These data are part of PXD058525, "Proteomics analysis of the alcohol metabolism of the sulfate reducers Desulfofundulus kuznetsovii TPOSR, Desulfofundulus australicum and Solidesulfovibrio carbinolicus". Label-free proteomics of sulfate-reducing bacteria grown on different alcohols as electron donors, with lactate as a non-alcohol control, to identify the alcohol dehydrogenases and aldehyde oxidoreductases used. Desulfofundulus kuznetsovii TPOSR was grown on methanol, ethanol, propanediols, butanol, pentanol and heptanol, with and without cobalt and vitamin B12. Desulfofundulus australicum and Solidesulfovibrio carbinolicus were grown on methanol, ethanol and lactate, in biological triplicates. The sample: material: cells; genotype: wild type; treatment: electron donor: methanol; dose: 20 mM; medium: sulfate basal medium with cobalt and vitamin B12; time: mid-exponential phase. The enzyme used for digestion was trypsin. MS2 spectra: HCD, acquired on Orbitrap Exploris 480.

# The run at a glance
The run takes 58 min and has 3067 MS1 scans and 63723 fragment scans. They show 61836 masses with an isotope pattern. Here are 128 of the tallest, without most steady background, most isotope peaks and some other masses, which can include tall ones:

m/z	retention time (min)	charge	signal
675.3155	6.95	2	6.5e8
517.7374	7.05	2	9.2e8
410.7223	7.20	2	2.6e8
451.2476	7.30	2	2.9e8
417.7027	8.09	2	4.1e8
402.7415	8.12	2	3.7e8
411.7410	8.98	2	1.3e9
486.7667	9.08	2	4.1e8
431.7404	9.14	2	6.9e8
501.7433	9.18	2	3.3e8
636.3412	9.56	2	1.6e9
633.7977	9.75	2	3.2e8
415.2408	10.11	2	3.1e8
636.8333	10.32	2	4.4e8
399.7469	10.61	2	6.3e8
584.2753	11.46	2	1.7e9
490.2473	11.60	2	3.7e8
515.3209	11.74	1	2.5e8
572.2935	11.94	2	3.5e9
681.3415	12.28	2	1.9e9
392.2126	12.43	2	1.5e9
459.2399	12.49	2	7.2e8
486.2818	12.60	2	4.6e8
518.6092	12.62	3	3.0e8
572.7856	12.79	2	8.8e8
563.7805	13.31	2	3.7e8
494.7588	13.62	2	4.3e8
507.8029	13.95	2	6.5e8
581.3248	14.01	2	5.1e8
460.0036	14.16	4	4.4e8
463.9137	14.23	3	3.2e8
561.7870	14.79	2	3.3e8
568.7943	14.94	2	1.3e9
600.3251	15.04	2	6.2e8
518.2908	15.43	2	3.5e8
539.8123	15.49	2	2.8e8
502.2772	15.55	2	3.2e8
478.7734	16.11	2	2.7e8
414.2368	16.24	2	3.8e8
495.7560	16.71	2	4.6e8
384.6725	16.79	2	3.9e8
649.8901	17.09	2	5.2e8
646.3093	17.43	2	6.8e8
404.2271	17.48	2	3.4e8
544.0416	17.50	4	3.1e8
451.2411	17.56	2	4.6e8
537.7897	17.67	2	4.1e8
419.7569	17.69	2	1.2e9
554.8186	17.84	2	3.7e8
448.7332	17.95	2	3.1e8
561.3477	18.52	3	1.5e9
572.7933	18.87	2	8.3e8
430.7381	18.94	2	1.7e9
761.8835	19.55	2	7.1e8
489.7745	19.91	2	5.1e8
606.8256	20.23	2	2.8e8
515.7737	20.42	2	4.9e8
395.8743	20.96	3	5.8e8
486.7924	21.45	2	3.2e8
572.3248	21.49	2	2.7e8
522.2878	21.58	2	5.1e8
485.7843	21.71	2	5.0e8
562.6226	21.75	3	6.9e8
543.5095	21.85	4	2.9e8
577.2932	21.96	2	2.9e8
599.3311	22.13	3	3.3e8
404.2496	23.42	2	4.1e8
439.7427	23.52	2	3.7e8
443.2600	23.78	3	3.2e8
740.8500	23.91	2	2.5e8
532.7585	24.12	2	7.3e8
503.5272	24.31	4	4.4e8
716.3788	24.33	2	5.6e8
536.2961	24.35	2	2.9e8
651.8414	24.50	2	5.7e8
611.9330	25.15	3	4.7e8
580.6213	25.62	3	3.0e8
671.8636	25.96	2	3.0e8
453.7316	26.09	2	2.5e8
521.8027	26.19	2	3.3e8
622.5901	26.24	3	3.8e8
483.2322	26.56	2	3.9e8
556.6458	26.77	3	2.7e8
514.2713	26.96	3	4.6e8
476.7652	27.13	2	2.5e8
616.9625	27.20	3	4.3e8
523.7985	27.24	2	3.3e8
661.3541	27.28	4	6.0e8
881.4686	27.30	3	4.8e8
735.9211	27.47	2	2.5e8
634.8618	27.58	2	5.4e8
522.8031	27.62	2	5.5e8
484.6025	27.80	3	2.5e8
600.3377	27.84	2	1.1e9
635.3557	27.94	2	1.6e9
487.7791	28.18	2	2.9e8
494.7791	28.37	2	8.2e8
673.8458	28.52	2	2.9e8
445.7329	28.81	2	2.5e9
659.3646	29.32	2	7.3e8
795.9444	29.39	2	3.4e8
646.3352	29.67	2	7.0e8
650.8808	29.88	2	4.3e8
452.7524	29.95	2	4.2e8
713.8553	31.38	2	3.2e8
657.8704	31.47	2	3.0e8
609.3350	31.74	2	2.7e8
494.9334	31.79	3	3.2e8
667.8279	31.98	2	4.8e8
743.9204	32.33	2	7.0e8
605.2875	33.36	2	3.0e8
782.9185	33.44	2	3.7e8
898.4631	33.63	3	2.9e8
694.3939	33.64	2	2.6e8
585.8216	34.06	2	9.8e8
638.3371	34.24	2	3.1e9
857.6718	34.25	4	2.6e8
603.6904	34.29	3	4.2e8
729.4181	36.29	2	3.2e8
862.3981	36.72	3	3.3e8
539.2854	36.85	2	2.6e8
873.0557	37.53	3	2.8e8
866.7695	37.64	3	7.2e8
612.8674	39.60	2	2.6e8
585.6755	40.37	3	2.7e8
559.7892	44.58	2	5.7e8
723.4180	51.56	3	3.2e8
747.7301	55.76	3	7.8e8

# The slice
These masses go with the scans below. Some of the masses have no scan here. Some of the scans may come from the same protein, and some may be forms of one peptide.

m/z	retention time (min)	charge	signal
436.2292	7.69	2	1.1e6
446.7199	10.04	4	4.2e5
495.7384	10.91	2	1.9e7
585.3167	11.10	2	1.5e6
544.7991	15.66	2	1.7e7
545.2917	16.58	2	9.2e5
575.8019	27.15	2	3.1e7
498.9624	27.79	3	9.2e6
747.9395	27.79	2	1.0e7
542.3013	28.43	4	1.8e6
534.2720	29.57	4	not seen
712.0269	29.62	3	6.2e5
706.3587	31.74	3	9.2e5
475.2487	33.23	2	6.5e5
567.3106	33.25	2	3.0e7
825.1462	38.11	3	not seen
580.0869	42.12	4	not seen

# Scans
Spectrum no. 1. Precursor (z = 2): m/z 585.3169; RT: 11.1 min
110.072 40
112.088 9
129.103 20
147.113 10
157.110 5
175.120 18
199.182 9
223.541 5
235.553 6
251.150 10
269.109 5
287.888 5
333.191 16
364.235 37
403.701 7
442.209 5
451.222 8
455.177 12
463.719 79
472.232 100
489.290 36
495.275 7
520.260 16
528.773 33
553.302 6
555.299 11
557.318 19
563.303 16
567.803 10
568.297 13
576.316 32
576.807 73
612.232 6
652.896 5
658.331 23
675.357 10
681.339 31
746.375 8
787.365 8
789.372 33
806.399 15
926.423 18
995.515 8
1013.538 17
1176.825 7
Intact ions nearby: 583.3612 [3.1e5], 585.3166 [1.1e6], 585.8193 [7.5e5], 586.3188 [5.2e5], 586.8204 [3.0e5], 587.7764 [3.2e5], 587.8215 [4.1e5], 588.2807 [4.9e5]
Assignment: ILHMADRTGR (very strong, 99%)
From: L-aspartate oxidase (nadB, A0A4P6HL14, Solidesulfovibrio carbinolicus)
Fragment assignments: 110.07 = immonium H, 112.09 = immonium R-NH3, 157.11 = y1-H2O, 175.12 = y1, 199.18 = a2, 251.15 = int LH, 269.11 = int HM, 333.19 = y3, 364.24 = b3, 403.70 = y7++, 463.72 = y8-NH3++, 472.23 = y8++, 489.29 = y4, 495.28 = b4, 520.26 = y9-NH3++, 528.77 = y9++, 576.32 = parent-H2O++, 576.81 = parent-NH3++, 658.33 = y6-NH3, 675.36 = y6, 681.34 = b6, 789.37 = y7-NH3, 806.40 = y7, 926.42 = y8-NH3, 995.52 = b9

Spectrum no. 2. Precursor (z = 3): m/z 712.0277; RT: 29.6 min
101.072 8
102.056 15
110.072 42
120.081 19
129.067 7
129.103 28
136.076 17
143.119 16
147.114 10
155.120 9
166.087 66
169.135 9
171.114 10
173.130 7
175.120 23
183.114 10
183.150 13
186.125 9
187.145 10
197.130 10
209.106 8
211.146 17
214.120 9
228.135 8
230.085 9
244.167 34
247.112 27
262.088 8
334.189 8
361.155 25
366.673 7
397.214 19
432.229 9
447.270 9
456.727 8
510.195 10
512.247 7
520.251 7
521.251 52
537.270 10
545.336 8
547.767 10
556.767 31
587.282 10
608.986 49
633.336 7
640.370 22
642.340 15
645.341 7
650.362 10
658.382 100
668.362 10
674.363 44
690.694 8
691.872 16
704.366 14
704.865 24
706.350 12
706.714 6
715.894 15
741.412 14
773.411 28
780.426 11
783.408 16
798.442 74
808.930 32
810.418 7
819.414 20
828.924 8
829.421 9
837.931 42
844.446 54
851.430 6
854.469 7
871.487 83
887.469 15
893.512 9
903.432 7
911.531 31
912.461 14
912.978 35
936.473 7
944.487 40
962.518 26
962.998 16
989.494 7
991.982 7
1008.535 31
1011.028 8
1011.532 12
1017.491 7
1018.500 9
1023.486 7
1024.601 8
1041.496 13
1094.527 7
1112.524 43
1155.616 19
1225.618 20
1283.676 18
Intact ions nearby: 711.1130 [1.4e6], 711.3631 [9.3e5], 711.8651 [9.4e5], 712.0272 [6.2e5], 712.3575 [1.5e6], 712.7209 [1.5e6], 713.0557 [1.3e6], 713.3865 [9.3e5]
Assignment: VM(ox)NVEYVQFHPTTLFHR (very strong, 99%)
From: L-aspartate oxidase (nadB, A0A4P6HL14, Solidesulfovibrio carbinolicus)
Fragment assignments: 101.07 = immonium Q, 102.06 = immonium E, 110.07 = immonium H, 120.08 = immonium F, 136.08 = immonium Y, 175.12 = y1, 183.11 = b2-CH4SO, 247.11 = b2, 361.16 = b3, 633.34 = y10-H2O++, 642.34 = y10++, 690.69 = parent-CH4SO+++, 691.87 = y11++, 706.35 = parent-NH3+++, 773.41 = y12++, 828.92 = y13-H2O++, 829.42 = b14-H2O++, 837.93 = y13++, 854.47 = y7-NH3, 871.49 = y7, 887.47 = y14++, 903.43 = b15-NH3++, 944.49 = y15++, 1008.54 = y8, 1155.62 = y9, 1283.68 = y10
Likely interfering peptide: GAAGDKSPVEEALIGTPIADPK [z=3] - 129.07 = b2, 147.11 = y1, 244.17 = y2, 587.28 = b7, 640.37 = y6, 783.41 = b9, 798.44 = y8, 911.53 = y9, 1041.50 = b11, 1225.62 = b13

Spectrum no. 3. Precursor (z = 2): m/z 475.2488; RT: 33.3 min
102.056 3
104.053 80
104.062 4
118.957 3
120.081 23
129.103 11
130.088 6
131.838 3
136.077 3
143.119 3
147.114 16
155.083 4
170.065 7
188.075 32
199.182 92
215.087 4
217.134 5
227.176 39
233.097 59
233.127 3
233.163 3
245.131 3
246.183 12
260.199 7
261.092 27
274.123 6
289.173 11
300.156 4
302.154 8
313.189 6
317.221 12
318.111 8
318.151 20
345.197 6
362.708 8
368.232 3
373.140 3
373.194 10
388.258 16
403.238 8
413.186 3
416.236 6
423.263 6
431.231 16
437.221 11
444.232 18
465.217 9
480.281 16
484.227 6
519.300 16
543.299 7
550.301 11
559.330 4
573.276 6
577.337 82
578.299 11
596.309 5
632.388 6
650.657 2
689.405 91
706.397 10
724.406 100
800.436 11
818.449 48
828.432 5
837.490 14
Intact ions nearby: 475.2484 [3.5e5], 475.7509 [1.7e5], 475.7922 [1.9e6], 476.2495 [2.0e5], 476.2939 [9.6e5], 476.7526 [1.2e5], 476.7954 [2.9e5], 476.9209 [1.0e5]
Assignment: MEGLMAAVK (very strong, 99%)
From: L-aspartate oxidase (nadB, A0A4P6HL14, Solidesulfovibrio carbinolicus)
Fragment assignments: 102.06 = immonium E, 104.05 = immonium M, 129.10 = y1-H2O, 130.09 = y1-NH3, 147.11 = y1, 233.10 = a2, 246.18 = y2, 261.09 = b2, 274.12 = int MAA, 300.16 = int EGL, 302.15 = int GLM, 317.22 = y3, 318.11 = b3, 373.19 = int GLMA, 388.26 = y4, 413.19 = b4-H2O, 519.30 = y5, 632.39 = y6, 689.41 = y7, 800.44 = y8-H2O, 818.45 = y8

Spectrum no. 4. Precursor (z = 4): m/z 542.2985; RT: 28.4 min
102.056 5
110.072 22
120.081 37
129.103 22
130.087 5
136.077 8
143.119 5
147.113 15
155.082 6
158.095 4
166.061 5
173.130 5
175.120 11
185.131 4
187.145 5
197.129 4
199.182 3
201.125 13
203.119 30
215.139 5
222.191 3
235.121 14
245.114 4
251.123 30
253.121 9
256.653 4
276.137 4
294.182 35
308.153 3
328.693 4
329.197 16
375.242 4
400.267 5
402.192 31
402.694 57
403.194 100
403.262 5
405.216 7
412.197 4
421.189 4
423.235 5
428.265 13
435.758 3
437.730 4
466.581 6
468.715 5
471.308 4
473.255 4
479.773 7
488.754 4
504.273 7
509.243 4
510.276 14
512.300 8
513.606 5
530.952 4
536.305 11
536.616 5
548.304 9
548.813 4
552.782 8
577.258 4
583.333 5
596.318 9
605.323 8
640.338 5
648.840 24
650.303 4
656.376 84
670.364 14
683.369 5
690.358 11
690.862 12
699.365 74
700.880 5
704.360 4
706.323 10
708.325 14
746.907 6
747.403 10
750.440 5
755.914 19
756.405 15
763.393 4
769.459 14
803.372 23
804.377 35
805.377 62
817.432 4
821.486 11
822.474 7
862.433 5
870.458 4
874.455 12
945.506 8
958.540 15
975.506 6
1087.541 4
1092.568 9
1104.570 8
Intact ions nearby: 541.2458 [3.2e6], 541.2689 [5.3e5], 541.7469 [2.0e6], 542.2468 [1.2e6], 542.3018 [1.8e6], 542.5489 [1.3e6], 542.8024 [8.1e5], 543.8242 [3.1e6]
Assignment: RTAVDLLTSNHHATLLEFK (very strong, 99%)
From: L-aspartate oxidase (nadB, A0A4P6HL14, Solidesulfovibrio carbinolicus)
Fragment assignments: 102.06 = immonium E, 110.07 = immonium H, 120.08 = immonium F, 129.10 = y1-H2O, 130.09 = y1-NH3, 147.11 = y1, 294.18 = y2, 328.69 = b6++, 329.20 = b3, 400.27 = a4, 405.22 = y3-H2O, 423.24 = int HATL, 428.27 = b4, 435.76 = b8++, 466.58 = y12+++, 479.77 = y8++, 504.27 = y13+++, 536.31 = y4, 548.30 = y9++, 596.32 = b11-NH3++, 605.32 = y10++, 640.34 = y11-NH3++, 648.84 = y11++, 656.38 = b6, 690.36 = y12-H2O++, 690.86 = y12-NH3++, 699.37 = y12++, 746.91 = y13-H2O++, 747.40 = y13-NH3++, 750.44 = y6, 755.91 = y13++, 769.46 = b7, 821.49 = y7, 958.54 = y8

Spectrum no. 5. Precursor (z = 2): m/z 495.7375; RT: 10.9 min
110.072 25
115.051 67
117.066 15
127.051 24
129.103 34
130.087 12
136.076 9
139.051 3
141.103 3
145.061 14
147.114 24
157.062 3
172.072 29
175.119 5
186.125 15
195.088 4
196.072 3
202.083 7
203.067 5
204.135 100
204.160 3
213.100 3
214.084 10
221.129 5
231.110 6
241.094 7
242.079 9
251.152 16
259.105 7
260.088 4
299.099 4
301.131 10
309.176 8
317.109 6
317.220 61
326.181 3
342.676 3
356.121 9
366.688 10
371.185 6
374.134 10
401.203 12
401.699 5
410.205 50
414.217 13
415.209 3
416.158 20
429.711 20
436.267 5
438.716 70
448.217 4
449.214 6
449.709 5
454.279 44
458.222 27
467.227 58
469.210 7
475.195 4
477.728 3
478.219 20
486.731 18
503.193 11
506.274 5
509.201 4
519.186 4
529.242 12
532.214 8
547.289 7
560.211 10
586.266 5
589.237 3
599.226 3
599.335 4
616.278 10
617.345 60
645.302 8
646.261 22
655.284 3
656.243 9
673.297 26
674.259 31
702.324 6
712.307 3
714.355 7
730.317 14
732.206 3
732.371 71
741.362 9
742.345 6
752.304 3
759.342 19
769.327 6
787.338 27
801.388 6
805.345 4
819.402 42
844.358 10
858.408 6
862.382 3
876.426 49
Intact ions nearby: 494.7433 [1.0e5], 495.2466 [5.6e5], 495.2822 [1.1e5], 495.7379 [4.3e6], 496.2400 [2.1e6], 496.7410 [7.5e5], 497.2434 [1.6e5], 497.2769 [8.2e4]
Assignment: GGGSDYHLGK (very strong, 99%)
From: L-aspartate oxidase (nadB, A0A4P6HL14, Solidesulfovibrio carbinolicus)
Fragment assignments: 110.07 = immonium H, 115.05 = b2, 117.07 = int GS-CO, 127.05 = int GS-H2O, 129.10 = y1-H2O, 130.09 = y1-NH3, 136.08 = immonium Y, 145.06 = int GS, 147.11 = y1, 172.07 = b3, 186.13 = y2-H2O, 202.08 = int GGS, 203.07 = int SD, 204.14 = y2, 231.11 = a4, 241.09 = b4-H2O, 242.08 = int GSD-H2O, 251.15 = int HL, 259.11 = b4, 260.09 = int GSD, 301.13 = int YH, 309.18 = y5++, 317.11 = int GGSD, 317.22 = y3, 356.12 = b5-H2O, 366.69 = y6++, 374.13 = b5, 401.20 = y7-H2O++, 410.21 = y7++, 414.22 = int YHL, 416.16 = int DYH, 429.71 = y8-H2O++, 436.27 = y4-H2O, 438.72 = y8++, 454.28 = y4, 458.22 = y9-H2O++, 467.23 = y9++, 486.73 = parent-H2O++, 503.19 = int SDYH, 519.19 = b6-H2O, 529.24 = int DYHL, 617.35 = y5, 646.26 = a7, 656.24 = b7-H2O, 674.26 = b7, 714.36 = y6-H2O, 732.37 = y6, 759.34 = a8, 769.33 = b8-H2O, 787.34 = b8, 801.39 = y7-H2O, 819.40 = y7, 844.36 = b9, 858.41 = y8-H2O, 876.43 = y8

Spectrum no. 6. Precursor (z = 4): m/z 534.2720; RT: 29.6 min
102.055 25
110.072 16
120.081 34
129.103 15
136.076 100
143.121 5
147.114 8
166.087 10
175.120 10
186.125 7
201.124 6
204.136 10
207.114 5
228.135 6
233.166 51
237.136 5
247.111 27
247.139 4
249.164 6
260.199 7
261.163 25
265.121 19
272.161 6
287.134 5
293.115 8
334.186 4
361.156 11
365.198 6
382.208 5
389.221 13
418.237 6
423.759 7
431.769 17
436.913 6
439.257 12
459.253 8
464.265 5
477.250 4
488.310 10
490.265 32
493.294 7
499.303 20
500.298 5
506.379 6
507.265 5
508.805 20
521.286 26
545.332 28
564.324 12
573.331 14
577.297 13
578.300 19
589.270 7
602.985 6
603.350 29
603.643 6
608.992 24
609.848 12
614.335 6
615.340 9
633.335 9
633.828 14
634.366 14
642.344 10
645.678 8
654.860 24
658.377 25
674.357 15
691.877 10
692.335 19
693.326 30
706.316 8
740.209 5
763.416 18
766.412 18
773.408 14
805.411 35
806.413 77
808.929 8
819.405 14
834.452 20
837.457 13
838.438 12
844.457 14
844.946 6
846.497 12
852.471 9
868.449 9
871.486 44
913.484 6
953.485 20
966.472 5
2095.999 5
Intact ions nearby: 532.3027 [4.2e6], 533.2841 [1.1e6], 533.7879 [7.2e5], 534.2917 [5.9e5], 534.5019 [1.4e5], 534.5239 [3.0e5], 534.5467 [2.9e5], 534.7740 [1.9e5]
The same neutral mass as scan 2, at another charge and at about the same time. Shared peaks include scan 2's b2, b3, y1, y7, y10++, y11++ and y12++.
Assignment: VM(ox)NVEYVQFHPTTLFHR (very strong, 99%)
From: L-aspartate oxidase (nadB, A0A4P6HL14, Solidesulfovibrio carbinolicus)
Fragment assignments: 102.06 = immonium E, 110.07 = immonium H, 120.08 = immonium F, 136.08 = immonium Y, 175.12 = y1, 247.11 = b2, 361.16 = b3, 459.25 = y3, 589.27 = b5, 633.34 = y10-H2O++, 633.83 = y10-NH3++, 642.34 = y10++, 691.88 = y11++, 773.41 = y12++, 871.49 = y7
Likely interfering peptide: HVGAVGLEAYLTGQGK [z=3] - 147.11 = y1, 204.14 = y2, 237.14 = b2, 365.20 = b4, 464.27 = b5, 490.27 = y5, 521.29 = b6, 603.35 = y6, 763.42 = b8, 766.41 = y7, 834.45 = b9, 837.46 = y8

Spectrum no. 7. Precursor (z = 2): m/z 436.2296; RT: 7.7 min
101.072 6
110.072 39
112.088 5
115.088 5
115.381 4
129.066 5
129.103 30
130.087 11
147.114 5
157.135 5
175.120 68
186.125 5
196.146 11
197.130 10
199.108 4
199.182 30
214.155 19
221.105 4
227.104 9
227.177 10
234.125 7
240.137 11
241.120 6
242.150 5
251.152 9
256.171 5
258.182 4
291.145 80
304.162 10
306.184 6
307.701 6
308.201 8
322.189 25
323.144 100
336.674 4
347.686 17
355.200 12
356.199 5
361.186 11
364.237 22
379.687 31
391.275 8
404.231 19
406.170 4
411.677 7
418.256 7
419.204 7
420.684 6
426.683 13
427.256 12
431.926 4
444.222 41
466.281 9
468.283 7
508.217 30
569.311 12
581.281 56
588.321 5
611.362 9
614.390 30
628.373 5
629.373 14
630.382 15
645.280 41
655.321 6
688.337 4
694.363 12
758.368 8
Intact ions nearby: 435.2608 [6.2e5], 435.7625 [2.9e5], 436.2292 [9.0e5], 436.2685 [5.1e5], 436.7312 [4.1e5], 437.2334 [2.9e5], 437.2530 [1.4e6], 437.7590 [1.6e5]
Relative to scan 1, the neutral mass is about 298.17 Da lighter. Shared peaks include scan 1's b3 and y1. Shifted by that mass, divided by the ion's charge: scan 1's y7 to 508.22 (y4 here), y8++ to 323.14 (y5++ here), y9++ to 379.69 (y6++ here).
Assignment: ILHM(ox)ADR (very strong, 98%)
From: L-aspartate oxidase (nadB, A0A4P6HL14, Solidesulfovibrio carbinolicus)
Fragment assignments: 110.07 = immonium H, 112.09 = immonium R-NH3, 175.12 = y1, 199.18 = a2, 227.18 = b2, 291.15 = y5-CH4SO++, 323.14 = y5++, 347.69 = y6-CH4SO++, 361.19 = y3, 364.24 = b3, 379.69 = y6++, 404.23 = parent-CH4SO++, 444.22 = y4-CH4SO, 508.22 = y4, 581.28 = y5-CH4SO, 645.28 = y5, 694.36 = y6-CH4SO, 758.37 = y6

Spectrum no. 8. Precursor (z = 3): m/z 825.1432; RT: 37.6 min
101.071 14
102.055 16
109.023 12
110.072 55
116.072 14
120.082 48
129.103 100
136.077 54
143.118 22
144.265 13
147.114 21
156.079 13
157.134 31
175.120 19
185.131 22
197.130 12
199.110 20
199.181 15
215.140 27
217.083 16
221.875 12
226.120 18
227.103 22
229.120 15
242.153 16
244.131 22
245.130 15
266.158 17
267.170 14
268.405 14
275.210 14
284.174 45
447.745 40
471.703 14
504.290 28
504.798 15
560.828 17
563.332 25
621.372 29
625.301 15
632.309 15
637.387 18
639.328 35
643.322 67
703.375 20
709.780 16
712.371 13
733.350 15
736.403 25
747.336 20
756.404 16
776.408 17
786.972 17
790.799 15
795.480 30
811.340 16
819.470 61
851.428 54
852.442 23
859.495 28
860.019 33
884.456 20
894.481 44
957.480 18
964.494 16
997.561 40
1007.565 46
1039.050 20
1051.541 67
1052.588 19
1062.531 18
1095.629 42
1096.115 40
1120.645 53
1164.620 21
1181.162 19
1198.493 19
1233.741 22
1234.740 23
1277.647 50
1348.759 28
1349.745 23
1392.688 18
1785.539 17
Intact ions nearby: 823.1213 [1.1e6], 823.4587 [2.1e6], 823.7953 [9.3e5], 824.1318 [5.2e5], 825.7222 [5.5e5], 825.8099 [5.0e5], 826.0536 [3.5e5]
Assignment: RGPQVVQELLIDKLQLPFDHK (very strong, 99%)
From: L-aspartate oxidase (nadB, A0A4P6HL14, Solidesulfovibrio carbinolicus)
Fragment assignments: 101.07 = immonium Q, 102.06 = immonium E, 110.07 = immonium H, 120.08 = immonium F, 129.10 = y1-H2O, 147.11 = y1, 284.17 = y2, 447.75 = b8++, 504.29 = b9++, 560.83 = b10++, 563.33 = y9++, 625.30 = y5-H2O, 637.39 = b6, 643.32 = y5, 756.40 = y6, 786.97 = b14-NH3++, 795.48 = b14++, 819.47 = parent-NH3+++, 859.50 = b15++, 884.46 = y7, 894.48 = b8, 997.56 = y8, 1007.57 = b9, 1095.63 = b19++, 1120.65 = b10, 1233.74 = b11, 1234.74 = b11 13C, 1348.76 = b12

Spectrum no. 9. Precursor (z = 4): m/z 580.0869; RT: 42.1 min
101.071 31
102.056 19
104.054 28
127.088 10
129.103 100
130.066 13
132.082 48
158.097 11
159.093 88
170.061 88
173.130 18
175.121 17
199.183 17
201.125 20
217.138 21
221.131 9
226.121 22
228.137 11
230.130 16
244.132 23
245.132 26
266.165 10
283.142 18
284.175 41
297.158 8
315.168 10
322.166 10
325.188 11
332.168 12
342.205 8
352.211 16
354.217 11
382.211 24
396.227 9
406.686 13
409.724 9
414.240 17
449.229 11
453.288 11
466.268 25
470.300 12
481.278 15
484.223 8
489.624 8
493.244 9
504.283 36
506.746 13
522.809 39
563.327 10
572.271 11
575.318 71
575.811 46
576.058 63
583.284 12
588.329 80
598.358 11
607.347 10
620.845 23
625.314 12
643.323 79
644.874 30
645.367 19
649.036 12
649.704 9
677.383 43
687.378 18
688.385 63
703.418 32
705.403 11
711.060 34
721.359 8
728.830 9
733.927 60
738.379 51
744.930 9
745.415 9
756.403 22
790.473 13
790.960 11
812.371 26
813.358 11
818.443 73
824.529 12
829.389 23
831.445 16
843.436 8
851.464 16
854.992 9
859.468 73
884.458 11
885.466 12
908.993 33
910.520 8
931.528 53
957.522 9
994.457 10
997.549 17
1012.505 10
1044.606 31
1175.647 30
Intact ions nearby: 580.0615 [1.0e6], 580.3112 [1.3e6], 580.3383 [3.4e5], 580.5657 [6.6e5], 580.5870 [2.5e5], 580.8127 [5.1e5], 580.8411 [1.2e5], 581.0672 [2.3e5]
Against scan 8, the neutral mass is about 156.09 Da lighter. Shared peaks include that scan's y2, y5, y6, y7, y8 and y9++. Moved by the same mass: that scan's b8 to 738.38 (b7 here), b9 to 851.46 (b8 here).
Assignment: GPQVVQELLIDKLQLPFDHK (strong, 90%)
From: L-aspartate oxidase (nadB, A0A4P6HL14, Solidesulfovibrio carbinolicus)
Fragment assignments: 101.07 = immonium Q, 102.06 = immonium E, 127.09 = a2, 129.10 = y1-H2O, 266.17 = y2-H2O, 283.14 = b3, 284.18 = y2, 322.17 = y5++, 325.19 = int PQV, 342.21 = int LID, 354.22 = a4, 382.21 = b4, 453.29 = a5, 470.30 = int LIDK, 481.28 = b5, 489.62 = y12+++, 563.33 = y9++, 620.85 = y10++, 625.31 = y5-H2O, 643.32 = y5, 677.38 = y11++, 721.36 = b7-NH3, 733.93 = y12++, 738.38 = b7, 756.40 = y6, 790.47 = y13++, 851.46 = b8, 854.99 = y14++, 884.46 = y7, 885.47 = y7 13C, 910.52 = y15-NH3++, 997.55 = y8, 1175.65 = b11-NH3

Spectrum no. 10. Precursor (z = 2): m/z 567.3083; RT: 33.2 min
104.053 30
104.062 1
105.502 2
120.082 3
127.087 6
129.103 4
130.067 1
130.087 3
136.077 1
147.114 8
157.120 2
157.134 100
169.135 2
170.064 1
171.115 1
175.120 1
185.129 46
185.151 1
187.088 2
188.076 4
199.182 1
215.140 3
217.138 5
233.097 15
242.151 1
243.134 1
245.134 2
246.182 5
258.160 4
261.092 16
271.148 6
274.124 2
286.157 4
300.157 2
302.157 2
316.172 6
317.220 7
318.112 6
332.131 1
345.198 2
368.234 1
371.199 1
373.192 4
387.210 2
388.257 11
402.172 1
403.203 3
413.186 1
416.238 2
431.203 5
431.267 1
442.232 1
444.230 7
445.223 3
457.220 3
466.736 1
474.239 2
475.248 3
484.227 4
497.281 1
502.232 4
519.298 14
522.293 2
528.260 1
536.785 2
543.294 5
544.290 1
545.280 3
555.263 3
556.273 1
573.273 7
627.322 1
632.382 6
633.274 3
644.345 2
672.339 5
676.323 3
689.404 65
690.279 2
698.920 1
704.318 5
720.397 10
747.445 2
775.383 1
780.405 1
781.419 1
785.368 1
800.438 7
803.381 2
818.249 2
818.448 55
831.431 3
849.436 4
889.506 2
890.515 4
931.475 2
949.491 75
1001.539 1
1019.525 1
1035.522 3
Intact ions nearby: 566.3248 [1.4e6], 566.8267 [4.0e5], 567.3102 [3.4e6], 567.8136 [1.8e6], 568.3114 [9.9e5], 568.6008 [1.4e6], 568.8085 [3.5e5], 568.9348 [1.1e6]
Against scan 3, the neutral mass is about 184.12 Da heavier. The two peak together, so the shorter may have broken off the longer in the ion source. Recurring here: scan 3's y1, y2, y3, y4, y5, y6, y7 and y8. Moved by the same mass: scan 3's b3 to 502.23 (b5 here).
Assignment: AIMEGLMAAVK (very strong, 99%)
From: L-aspartate oxidase (nadB, A0A4P6HL14, Solidesulfovibrio carbinolicus)
Fragment assignments: 104.05 = immonium M, 129.10 = y1-H2O, 130.09 = y1-NH3, 147.11 = y1, 157.13 = a2, 171.12 = int GL, 185.13 = b2, 217.14 = int IM-CO, 233.10 = int ME-CO, 242.15 = int AAV, 245.13 = int IM, 246.18 = y2, 261.09 = int ME, 274.12 = int MAA, 300.16 = int EGL, 302.16 = int GLM, 316.17 = b3, 317.22 = y3, 318.11 = int MEG, 373.19 = int GLMA, 387.21 = int LMAA, 388.26 = y4, 466.74 = y9-NH3++, 474.24 = a5, 475.25 = y9++, 484.23 = b5-H2O, 502.23 = b5, 519.30 = y5, 632.38 = y6, 689.40 = y7, 800.44 = y8-H2O, 818.45 = y8, 931.48 = y9-H2O, 949.49 = y9

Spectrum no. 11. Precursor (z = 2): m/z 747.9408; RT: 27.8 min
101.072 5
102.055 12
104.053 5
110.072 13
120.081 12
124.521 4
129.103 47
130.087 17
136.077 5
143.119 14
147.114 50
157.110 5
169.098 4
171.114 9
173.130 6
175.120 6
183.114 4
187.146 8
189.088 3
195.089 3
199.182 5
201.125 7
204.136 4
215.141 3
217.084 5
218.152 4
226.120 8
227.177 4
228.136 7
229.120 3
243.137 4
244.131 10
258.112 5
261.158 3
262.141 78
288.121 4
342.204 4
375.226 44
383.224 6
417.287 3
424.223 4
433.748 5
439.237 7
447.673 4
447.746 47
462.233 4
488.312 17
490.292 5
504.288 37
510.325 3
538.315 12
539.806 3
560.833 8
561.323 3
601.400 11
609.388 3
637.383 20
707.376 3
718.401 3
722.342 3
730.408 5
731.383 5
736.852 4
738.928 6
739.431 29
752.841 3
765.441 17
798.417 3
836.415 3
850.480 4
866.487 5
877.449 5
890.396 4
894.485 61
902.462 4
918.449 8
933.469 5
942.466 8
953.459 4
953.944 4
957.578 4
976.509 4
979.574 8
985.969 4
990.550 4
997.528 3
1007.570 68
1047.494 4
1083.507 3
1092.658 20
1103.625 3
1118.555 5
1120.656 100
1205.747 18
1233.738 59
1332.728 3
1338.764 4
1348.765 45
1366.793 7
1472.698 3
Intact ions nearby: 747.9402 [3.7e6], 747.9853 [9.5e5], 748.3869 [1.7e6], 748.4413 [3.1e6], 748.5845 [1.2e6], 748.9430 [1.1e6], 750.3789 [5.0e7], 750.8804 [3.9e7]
Relative to scan 8, the neutral mass is about 978.54 Da lighter. The peaks in common include that scan's b8++, b9, b9++, b10, b10++, b11, b12 and y1.
Assignment: RGPQVVQELLIDK (very strong, 99%)
From: L-aspartate oxidase (nadB, A0A4P6HL14, Solidesulfovibrio carbinolicus)
Fragment assignments: 101.07 = immonium Q, 102.06 = immonium E, 129.10 = y1-H2O, 130.09 = y1-NH3, 147.11 = y1, 199.18 = int LL-CO, 201.13 = int ID-CO, 215.14 = int EL-CO, 226.12 = int PQ, 227.18 = int LL, 228.14 = int QV, 229.12 = int ID, 243.14 = int EL, 244.13 = y2-H2O, 258.11 = int QE, 262.14 = y2, 342.20 = int LID, 375.23 = y3, 383.22 = b7++, 447.75 = b8++, 488.31 = y4, 504.29 = b9++, 538.32 = b5, 560.83 = b10++, 601.40 = y5, 609.39 = a6, 637.38 = b6, 738.93 = parent-H2O++, 739.43 = parent-NH3++, 765.44 = b7, 866.49 = a8, 894.49 = b8, 979.57 = a9, 990.55 = b9-NH3, 1007.57 = b9, 1092.66 = a10, 1103.63 = b10-NH3, 1120.66 = b10, 1205.75 = a11, 1233.74 = b11, 1338.76 = y12, 1348.77 = b12

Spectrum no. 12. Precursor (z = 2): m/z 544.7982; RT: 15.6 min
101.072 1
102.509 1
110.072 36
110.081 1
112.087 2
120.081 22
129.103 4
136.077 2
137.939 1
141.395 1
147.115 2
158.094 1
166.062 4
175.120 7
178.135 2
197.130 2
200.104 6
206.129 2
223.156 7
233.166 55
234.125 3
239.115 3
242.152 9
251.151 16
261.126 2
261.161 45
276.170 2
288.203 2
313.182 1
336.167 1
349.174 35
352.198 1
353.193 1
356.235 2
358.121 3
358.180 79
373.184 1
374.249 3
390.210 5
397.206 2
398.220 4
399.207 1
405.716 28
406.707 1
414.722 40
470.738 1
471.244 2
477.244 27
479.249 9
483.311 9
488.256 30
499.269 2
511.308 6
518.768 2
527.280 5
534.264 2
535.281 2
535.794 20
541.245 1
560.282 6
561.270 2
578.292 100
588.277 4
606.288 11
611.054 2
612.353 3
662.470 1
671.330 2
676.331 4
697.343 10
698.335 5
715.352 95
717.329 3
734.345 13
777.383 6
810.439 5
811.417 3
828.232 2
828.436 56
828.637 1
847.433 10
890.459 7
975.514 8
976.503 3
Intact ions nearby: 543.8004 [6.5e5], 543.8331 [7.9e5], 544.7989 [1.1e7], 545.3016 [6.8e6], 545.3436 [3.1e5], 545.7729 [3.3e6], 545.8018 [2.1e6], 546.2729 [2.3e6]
Assignment: LFLHTSNTR (very strong, 99%)
From: L-aspartate oxidase (nadB, A0A4P6HL14, Solidesulfovibrio carbinolicus)
Fragment assignments: 110.07 = immonium H, 112.09 = immonium R-NH3, 120.08 = immonium F, 158.09 = y1-NH3, 175.12 = y1, 223.16 = int LH-CO, 233.17 = a2, 239.12 = int HT, 251.15 = int LH, 261.16 = b2, 276.17 = y2, 349.17 = y6-H2O++, 352.20 = int LHT, 356.24 = b3-H2O, 358.18 = y6++, 373.18 = y3-NH3, 374.25 = b3, 390.21 = y3, 398.22 = int FLH, 405.72 = y7-H2O++, 414.72 = y7++, 477.24 = y4, 479.25 = y8-H2O++, 483.31 = a4, 488.26 = y8++, 499.27 = int FLHT, 511.31 = b4, 535.79 = parent-H2O++, 560.28 = y5-H2O, 561.27 = y5-NH3, 578.29 = y5, 612.35 = b5, 697.34 = y6-H2O, 715.35 = y6, 811.42 = y7-NH3, 828.44 = y7, 975.51 = y8

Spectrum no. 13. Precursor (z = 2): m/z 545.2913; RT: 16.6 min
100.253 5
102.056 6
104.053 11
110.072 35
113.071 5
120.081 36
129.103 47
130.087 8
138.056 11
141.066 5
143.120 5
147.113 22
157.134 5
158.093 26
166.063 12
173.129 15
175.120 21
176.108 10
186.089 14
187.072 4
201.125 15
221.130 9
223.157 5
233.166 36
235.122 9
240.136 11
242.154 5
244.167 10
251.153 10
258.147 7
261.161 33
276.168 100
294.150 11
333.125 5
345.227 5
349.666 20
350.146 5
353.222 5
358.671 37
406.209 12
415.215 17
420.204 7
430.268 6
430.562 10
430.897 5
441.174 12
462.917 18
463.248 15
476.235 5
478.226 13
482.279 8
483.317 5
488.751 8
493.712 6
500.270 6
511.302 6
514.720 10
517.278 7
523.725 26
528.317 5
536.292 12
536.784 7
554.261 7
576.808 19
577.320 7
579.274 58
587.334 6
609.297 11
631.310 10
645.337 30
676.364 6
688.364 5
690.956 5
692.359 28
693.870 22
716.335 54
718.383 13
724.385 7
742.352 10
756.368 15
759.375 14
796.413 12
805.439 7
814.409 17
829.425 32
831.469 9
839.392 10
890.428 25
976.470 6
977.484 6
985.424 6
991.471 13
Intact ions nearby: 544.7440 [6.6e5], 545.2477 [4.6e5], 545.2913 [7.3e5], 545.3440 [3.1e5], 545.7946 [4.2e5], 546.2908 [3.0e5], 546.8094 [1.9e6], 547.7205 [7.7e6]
Relative to scan 12, this peptide measures about 0.99 Da heavier. Shared peaks include that scan's b2, b4, y1 and y2. Shifted by that mass, divided by the ion's charge: scan 12's y4 to 478.23, y5 to 579.27, y6 to 716.34, y6++ to 358.67, y7 to 829.43.
Assignment: LFLHTSN(deam)TR (very strong, 99%)
From: L-aspartate oxidase (nadB, A0A4P6HL14, Solidesulfovibrio carbinolicus)
Fragment assignments: 110.07 = immonium H, 120.08 = immonium F, 158.09 = y1-NH3, 175.12 = y1, 223.16 = int LH-CO, 233.17 = a2, 251.15 = int LH, 261.16 = b2, 276.17 = y2, 349.67 = y6-H2O++, 358.67 = y6++, 406.21 = y7-H2O++, 415.22 = y7++, 441.17 = int HTSN(deam), 478.23 = y4, 488.75 = y8++, 511.30 = b4, 536.29 = parent-H2O++, 536.78 = parent-NH3++, 579.27 = y5, 716.34 = y6, 796.41 = b7-H2O, 814.41 = b7, 829.43 = y7

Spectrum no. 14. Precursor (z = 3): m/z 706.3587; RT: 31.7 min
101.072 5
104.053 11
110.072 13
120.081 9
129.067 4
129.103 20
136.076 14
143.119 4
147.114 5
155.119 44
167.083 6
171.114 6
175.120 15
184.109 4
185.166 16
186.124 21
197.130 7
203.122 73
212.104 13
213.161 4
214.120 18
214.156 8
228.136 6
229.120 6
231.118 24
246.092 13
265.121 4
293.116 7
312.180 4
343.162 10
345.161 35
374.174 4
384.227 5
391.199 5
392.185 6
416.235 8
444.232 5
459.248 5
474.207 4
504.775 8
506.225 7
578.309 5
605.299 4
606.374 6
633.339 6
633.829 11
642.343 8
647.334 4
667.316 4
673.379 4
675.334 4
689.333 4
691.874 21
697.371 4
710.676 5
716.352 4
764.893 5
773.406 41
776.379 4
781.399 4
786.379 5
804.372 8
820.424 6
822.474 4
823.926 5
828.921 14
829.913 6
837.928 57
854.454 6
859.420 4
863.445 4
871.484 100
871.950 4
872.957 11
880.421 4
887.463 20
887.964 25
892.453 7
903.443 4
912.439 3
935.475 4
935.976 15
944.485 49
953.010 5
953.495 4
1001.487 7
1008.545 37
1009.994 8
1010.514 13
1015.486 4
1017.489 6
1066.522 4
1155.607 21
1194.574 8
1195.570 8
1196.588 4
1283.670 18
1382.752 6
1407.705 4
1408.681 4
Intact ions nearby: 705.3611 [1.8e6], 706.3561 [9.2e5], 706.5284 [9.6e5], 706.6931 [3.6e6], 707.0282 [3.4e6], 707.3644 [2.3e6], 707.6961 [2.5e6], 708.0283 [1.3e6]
Assignment: VM(ox)N(-nh3)VEYVQFHPTTLFHR (very weak, 35%)
From: L-aspartate oxidase (nadB, A0A4P6HL14, Solidesulfovibrio carbinolicus), if the peptide is right
Fragment assignments: 101.07 = immonium Q, 104.05 = immonium M, 110.07 = immonium H, 120.08 = immonium F, 136.08 = immonium Y, 175.12 = y1, 228.14 = int VQ, 229.12 = int VE, 265.12 = int EY-CO, 293.12 = int EY, 312.18 = y2, 374.17 = int VEY-H2O, 391.20 = int YVQ, 392.19 = int VEY, 459.25 = y3, 504.78 = y8++, 578.31 = y9++, 633.34 = y10-H2O++, 633.83 = y10-NH3++, 642.34 = y10++, 673.38 = y5, 691.87 = y11++, 697.37 = int PTTLFH, 764.89 = y12-NH3++, 773.41 = y12++, 828.92 = y13-H2O++, 829.91 = b14++, 837.93 = y13++, 854.45 = y7-NH3, 871.48 = y7, 887.46 = y14++, 887.96 = y14++ 13C, 903.44 = b15++, 935.98 = y15++, 1008.55 = y8, 1155.61 = y9, 1283.67 = y10, 1382.75 = y11

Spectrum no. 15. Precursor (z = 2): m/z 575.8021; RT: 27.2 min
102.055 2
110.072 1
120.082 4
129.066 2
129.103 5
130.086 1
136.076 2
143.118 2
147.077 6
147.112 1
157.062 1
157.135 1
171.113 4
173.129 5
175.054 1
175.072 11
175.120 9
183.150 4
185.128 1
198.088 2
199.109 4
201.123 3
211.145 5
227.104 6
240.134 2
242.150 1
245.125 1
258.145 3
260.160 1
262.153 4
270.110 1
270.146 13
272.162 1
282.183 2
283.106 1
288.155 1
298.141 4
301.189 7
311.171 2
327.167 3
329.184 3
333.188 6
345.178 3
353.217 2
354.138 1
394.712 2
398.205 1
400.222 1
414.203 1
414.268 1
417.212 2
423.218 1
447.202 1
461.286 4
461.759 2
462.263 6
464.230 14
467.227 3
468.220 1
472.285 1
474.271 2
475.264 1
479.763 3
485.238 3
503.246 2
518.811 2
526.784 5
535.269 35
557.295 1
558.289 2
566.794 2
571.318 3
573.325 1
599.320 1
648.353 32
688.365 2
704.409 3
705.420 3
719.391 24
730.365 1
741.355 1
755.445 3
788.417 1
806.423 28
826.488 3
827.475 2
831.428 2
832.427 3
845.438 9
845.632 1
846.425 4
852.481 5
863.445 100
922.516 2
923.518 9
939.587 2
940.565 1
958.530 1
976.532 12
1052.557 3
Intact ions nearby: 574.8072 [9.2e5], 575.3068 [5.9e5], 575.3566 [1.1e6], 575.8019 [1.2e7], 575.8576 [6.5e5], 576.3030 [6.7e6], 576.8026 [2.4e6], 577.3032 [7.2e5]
Assignment: SSIGSALAMASR (very strong, 99%)
From: L-aspartate oxidase (nadB, A0A4P6HL14, Solidesulfovibrio carbinolicus)
Fragment assignments: 143.12 = int IG-CO, 147.08 = a2, 157.06 = b2-H2O, 157.14 = int AL-CO, 171.11 = int IG, 173.13 = int SI-CO, 175.07 = b2, 175.12 = y1, 185.13 = int AL, 201.12 = int SI, 240.13 = int SIG-H2O, 245.13 = y2-NH3, 258.15 = int SIG, 260.16 = a3, 262.15 = y2, 270.15 = b3-H2O, 272.16 = int SAL, 288.16 = b3, 327.17 = b4-H2O, 329.18 = int IGSA, 333.19 = y3, 345.18 = b4, 394.71 = y8-H2O++, 414.20 = b5-H2O, 423.22 = y9-H2O++, 447.20 = y4-NH3, 464.23 = y4, 479.76 = y10-H2O++, 485.24 = b6-H2O, 503.25 = b6, 535.27 = y5, 566.79 = parent-H2O++, 648.35 = y6, 719.39 = y7, 788.42 = y8-H2O, 806.42 = y8, 845.44 = y9-H2O, 846.43 = y9-NH3, 863.45 = y9, 976.53 = y10

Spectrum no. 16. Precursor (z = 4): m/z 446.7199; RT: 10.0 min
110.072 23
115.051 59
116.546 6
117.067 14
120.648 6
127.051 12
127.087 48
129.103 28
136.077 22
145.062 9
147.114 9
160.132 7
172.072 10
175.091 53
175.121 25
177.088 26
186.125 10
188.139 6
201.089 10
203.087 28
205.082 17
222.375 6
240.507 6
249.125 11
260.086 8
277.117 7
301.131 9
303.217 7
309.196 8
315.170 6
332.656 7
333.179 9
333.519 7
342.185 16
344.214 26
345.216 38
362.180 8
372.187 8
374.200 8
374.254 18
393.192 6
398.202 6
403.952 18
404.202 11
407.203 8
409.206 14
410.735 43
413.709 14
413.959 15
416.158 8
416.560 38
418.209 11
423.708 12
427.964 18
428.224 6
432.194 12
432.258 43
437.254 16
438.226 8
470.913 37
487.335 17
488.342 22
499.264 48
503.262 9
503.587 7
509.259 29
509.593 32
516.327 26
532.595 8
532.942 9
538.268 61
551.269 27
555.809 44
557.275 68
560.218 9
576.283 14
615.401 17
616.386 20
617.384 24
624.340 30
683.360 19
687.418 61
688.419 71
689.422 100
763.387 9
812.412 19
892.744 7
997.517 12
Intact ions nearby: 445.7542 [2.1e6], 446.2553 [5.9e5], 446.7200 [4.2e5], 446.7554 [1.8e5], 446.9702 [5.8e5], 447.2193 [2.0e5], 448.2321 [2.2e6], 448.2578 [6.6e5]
Relative to scan 5, this peptide measures about 793.39 Da heavier. The peaks in common include scan 5's b2 and b3. Moved by the same mass, divided by the ion's charge: that scan's y2 to 997.52 (y10 here), y6++ to 763.39 (y14++ here).
Assignment: GGGSDYHLGKEGGHSVAR (very strong, 99%)
From: L-aspartate oxidase (nadB, A0A4P6HL14, Solidesulfovibrio carbinolicus)
Fragment assignments: 110.07 = immonium H, 115.05 = b2, 136.08 = immonium Y, 172.07 = b3, 175.12 = y1, 315.17 = int GKE, 333.18 = y10+++, 342.19 = y7++, 372.19 = int GKEG, 403.95 = y15++++, 404.20 = y15++++ 13C, 416.16 = int DYH, 416.56 = y12+++, 418.21 = y16++++, 432.26 = y4, 470.91 = y13+++, 499.26 = y10++, 509.26 = y14+++, 509.59 = y14+++ 13C, 538.27 = y15+++, 555.81 = y11++, 557.28 = y16+++, 576.28 = y17+++, 624.34 = y12++, 683.36 = y7, 763.39 = y14++, 812.41 = y8, 997.52 = y10

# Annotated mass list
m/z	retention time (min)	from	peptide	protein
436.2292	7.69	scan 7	ILHM(ox)ADR	nadB
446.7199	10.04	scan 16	GGGSDYHLGKEGGHSVAR	nadB
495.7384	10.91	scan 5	GGGSDYHLGK	nadB
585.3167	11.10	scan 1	ILHMADRTGR	nadB
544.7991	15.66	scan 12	LFLHTSNTR	nadB
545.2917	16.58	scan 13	LFLHTSN(deam)TR	nadB
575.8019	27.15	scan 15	SSIGSALAMASR	nadB
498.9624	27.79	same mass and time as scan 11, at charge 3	RGPQVVQELLIDK	nadB
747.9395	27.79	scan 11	RGPQVVQELLIDK	nadB
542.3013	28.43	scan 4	RTAVDLLTSNHHATLLEFK	nadB
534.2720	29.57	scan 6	VM(ox)NVEYVQFHPTTLFHR	nadB
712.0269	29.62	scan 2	VM(ox)NVEYVQFHPTTLFHR	nadB
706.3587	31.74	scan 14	VM(ox)N(-nh3)VEYVQFHPTTLFHR (only a guess)	nadB, if the peptide is right
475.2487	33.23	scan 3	MEGLMAAVK	nadB
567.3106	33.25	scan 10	AIMEGLMAAVK	nadB
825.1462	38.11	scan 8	RGPQVVQELLIDKLQLPFDHK	nadB
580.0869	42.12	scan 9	GPQVVQELLIDKLQLPFDHK	nadB

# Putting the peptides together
- Scans 1, 2, 3, 4, 5, 6, 7, 8, 9, 10, 11, 12, 13, 15 and 16: 13 peptides of L-aspartate oxidase (nadB, A0A4P6HL14, Solidesulfovibrio carbinolicus). These scans cover residues 88-147, 158-176, 214-234 and 239-255 of its 526 residues. Scan 14 may belong here too.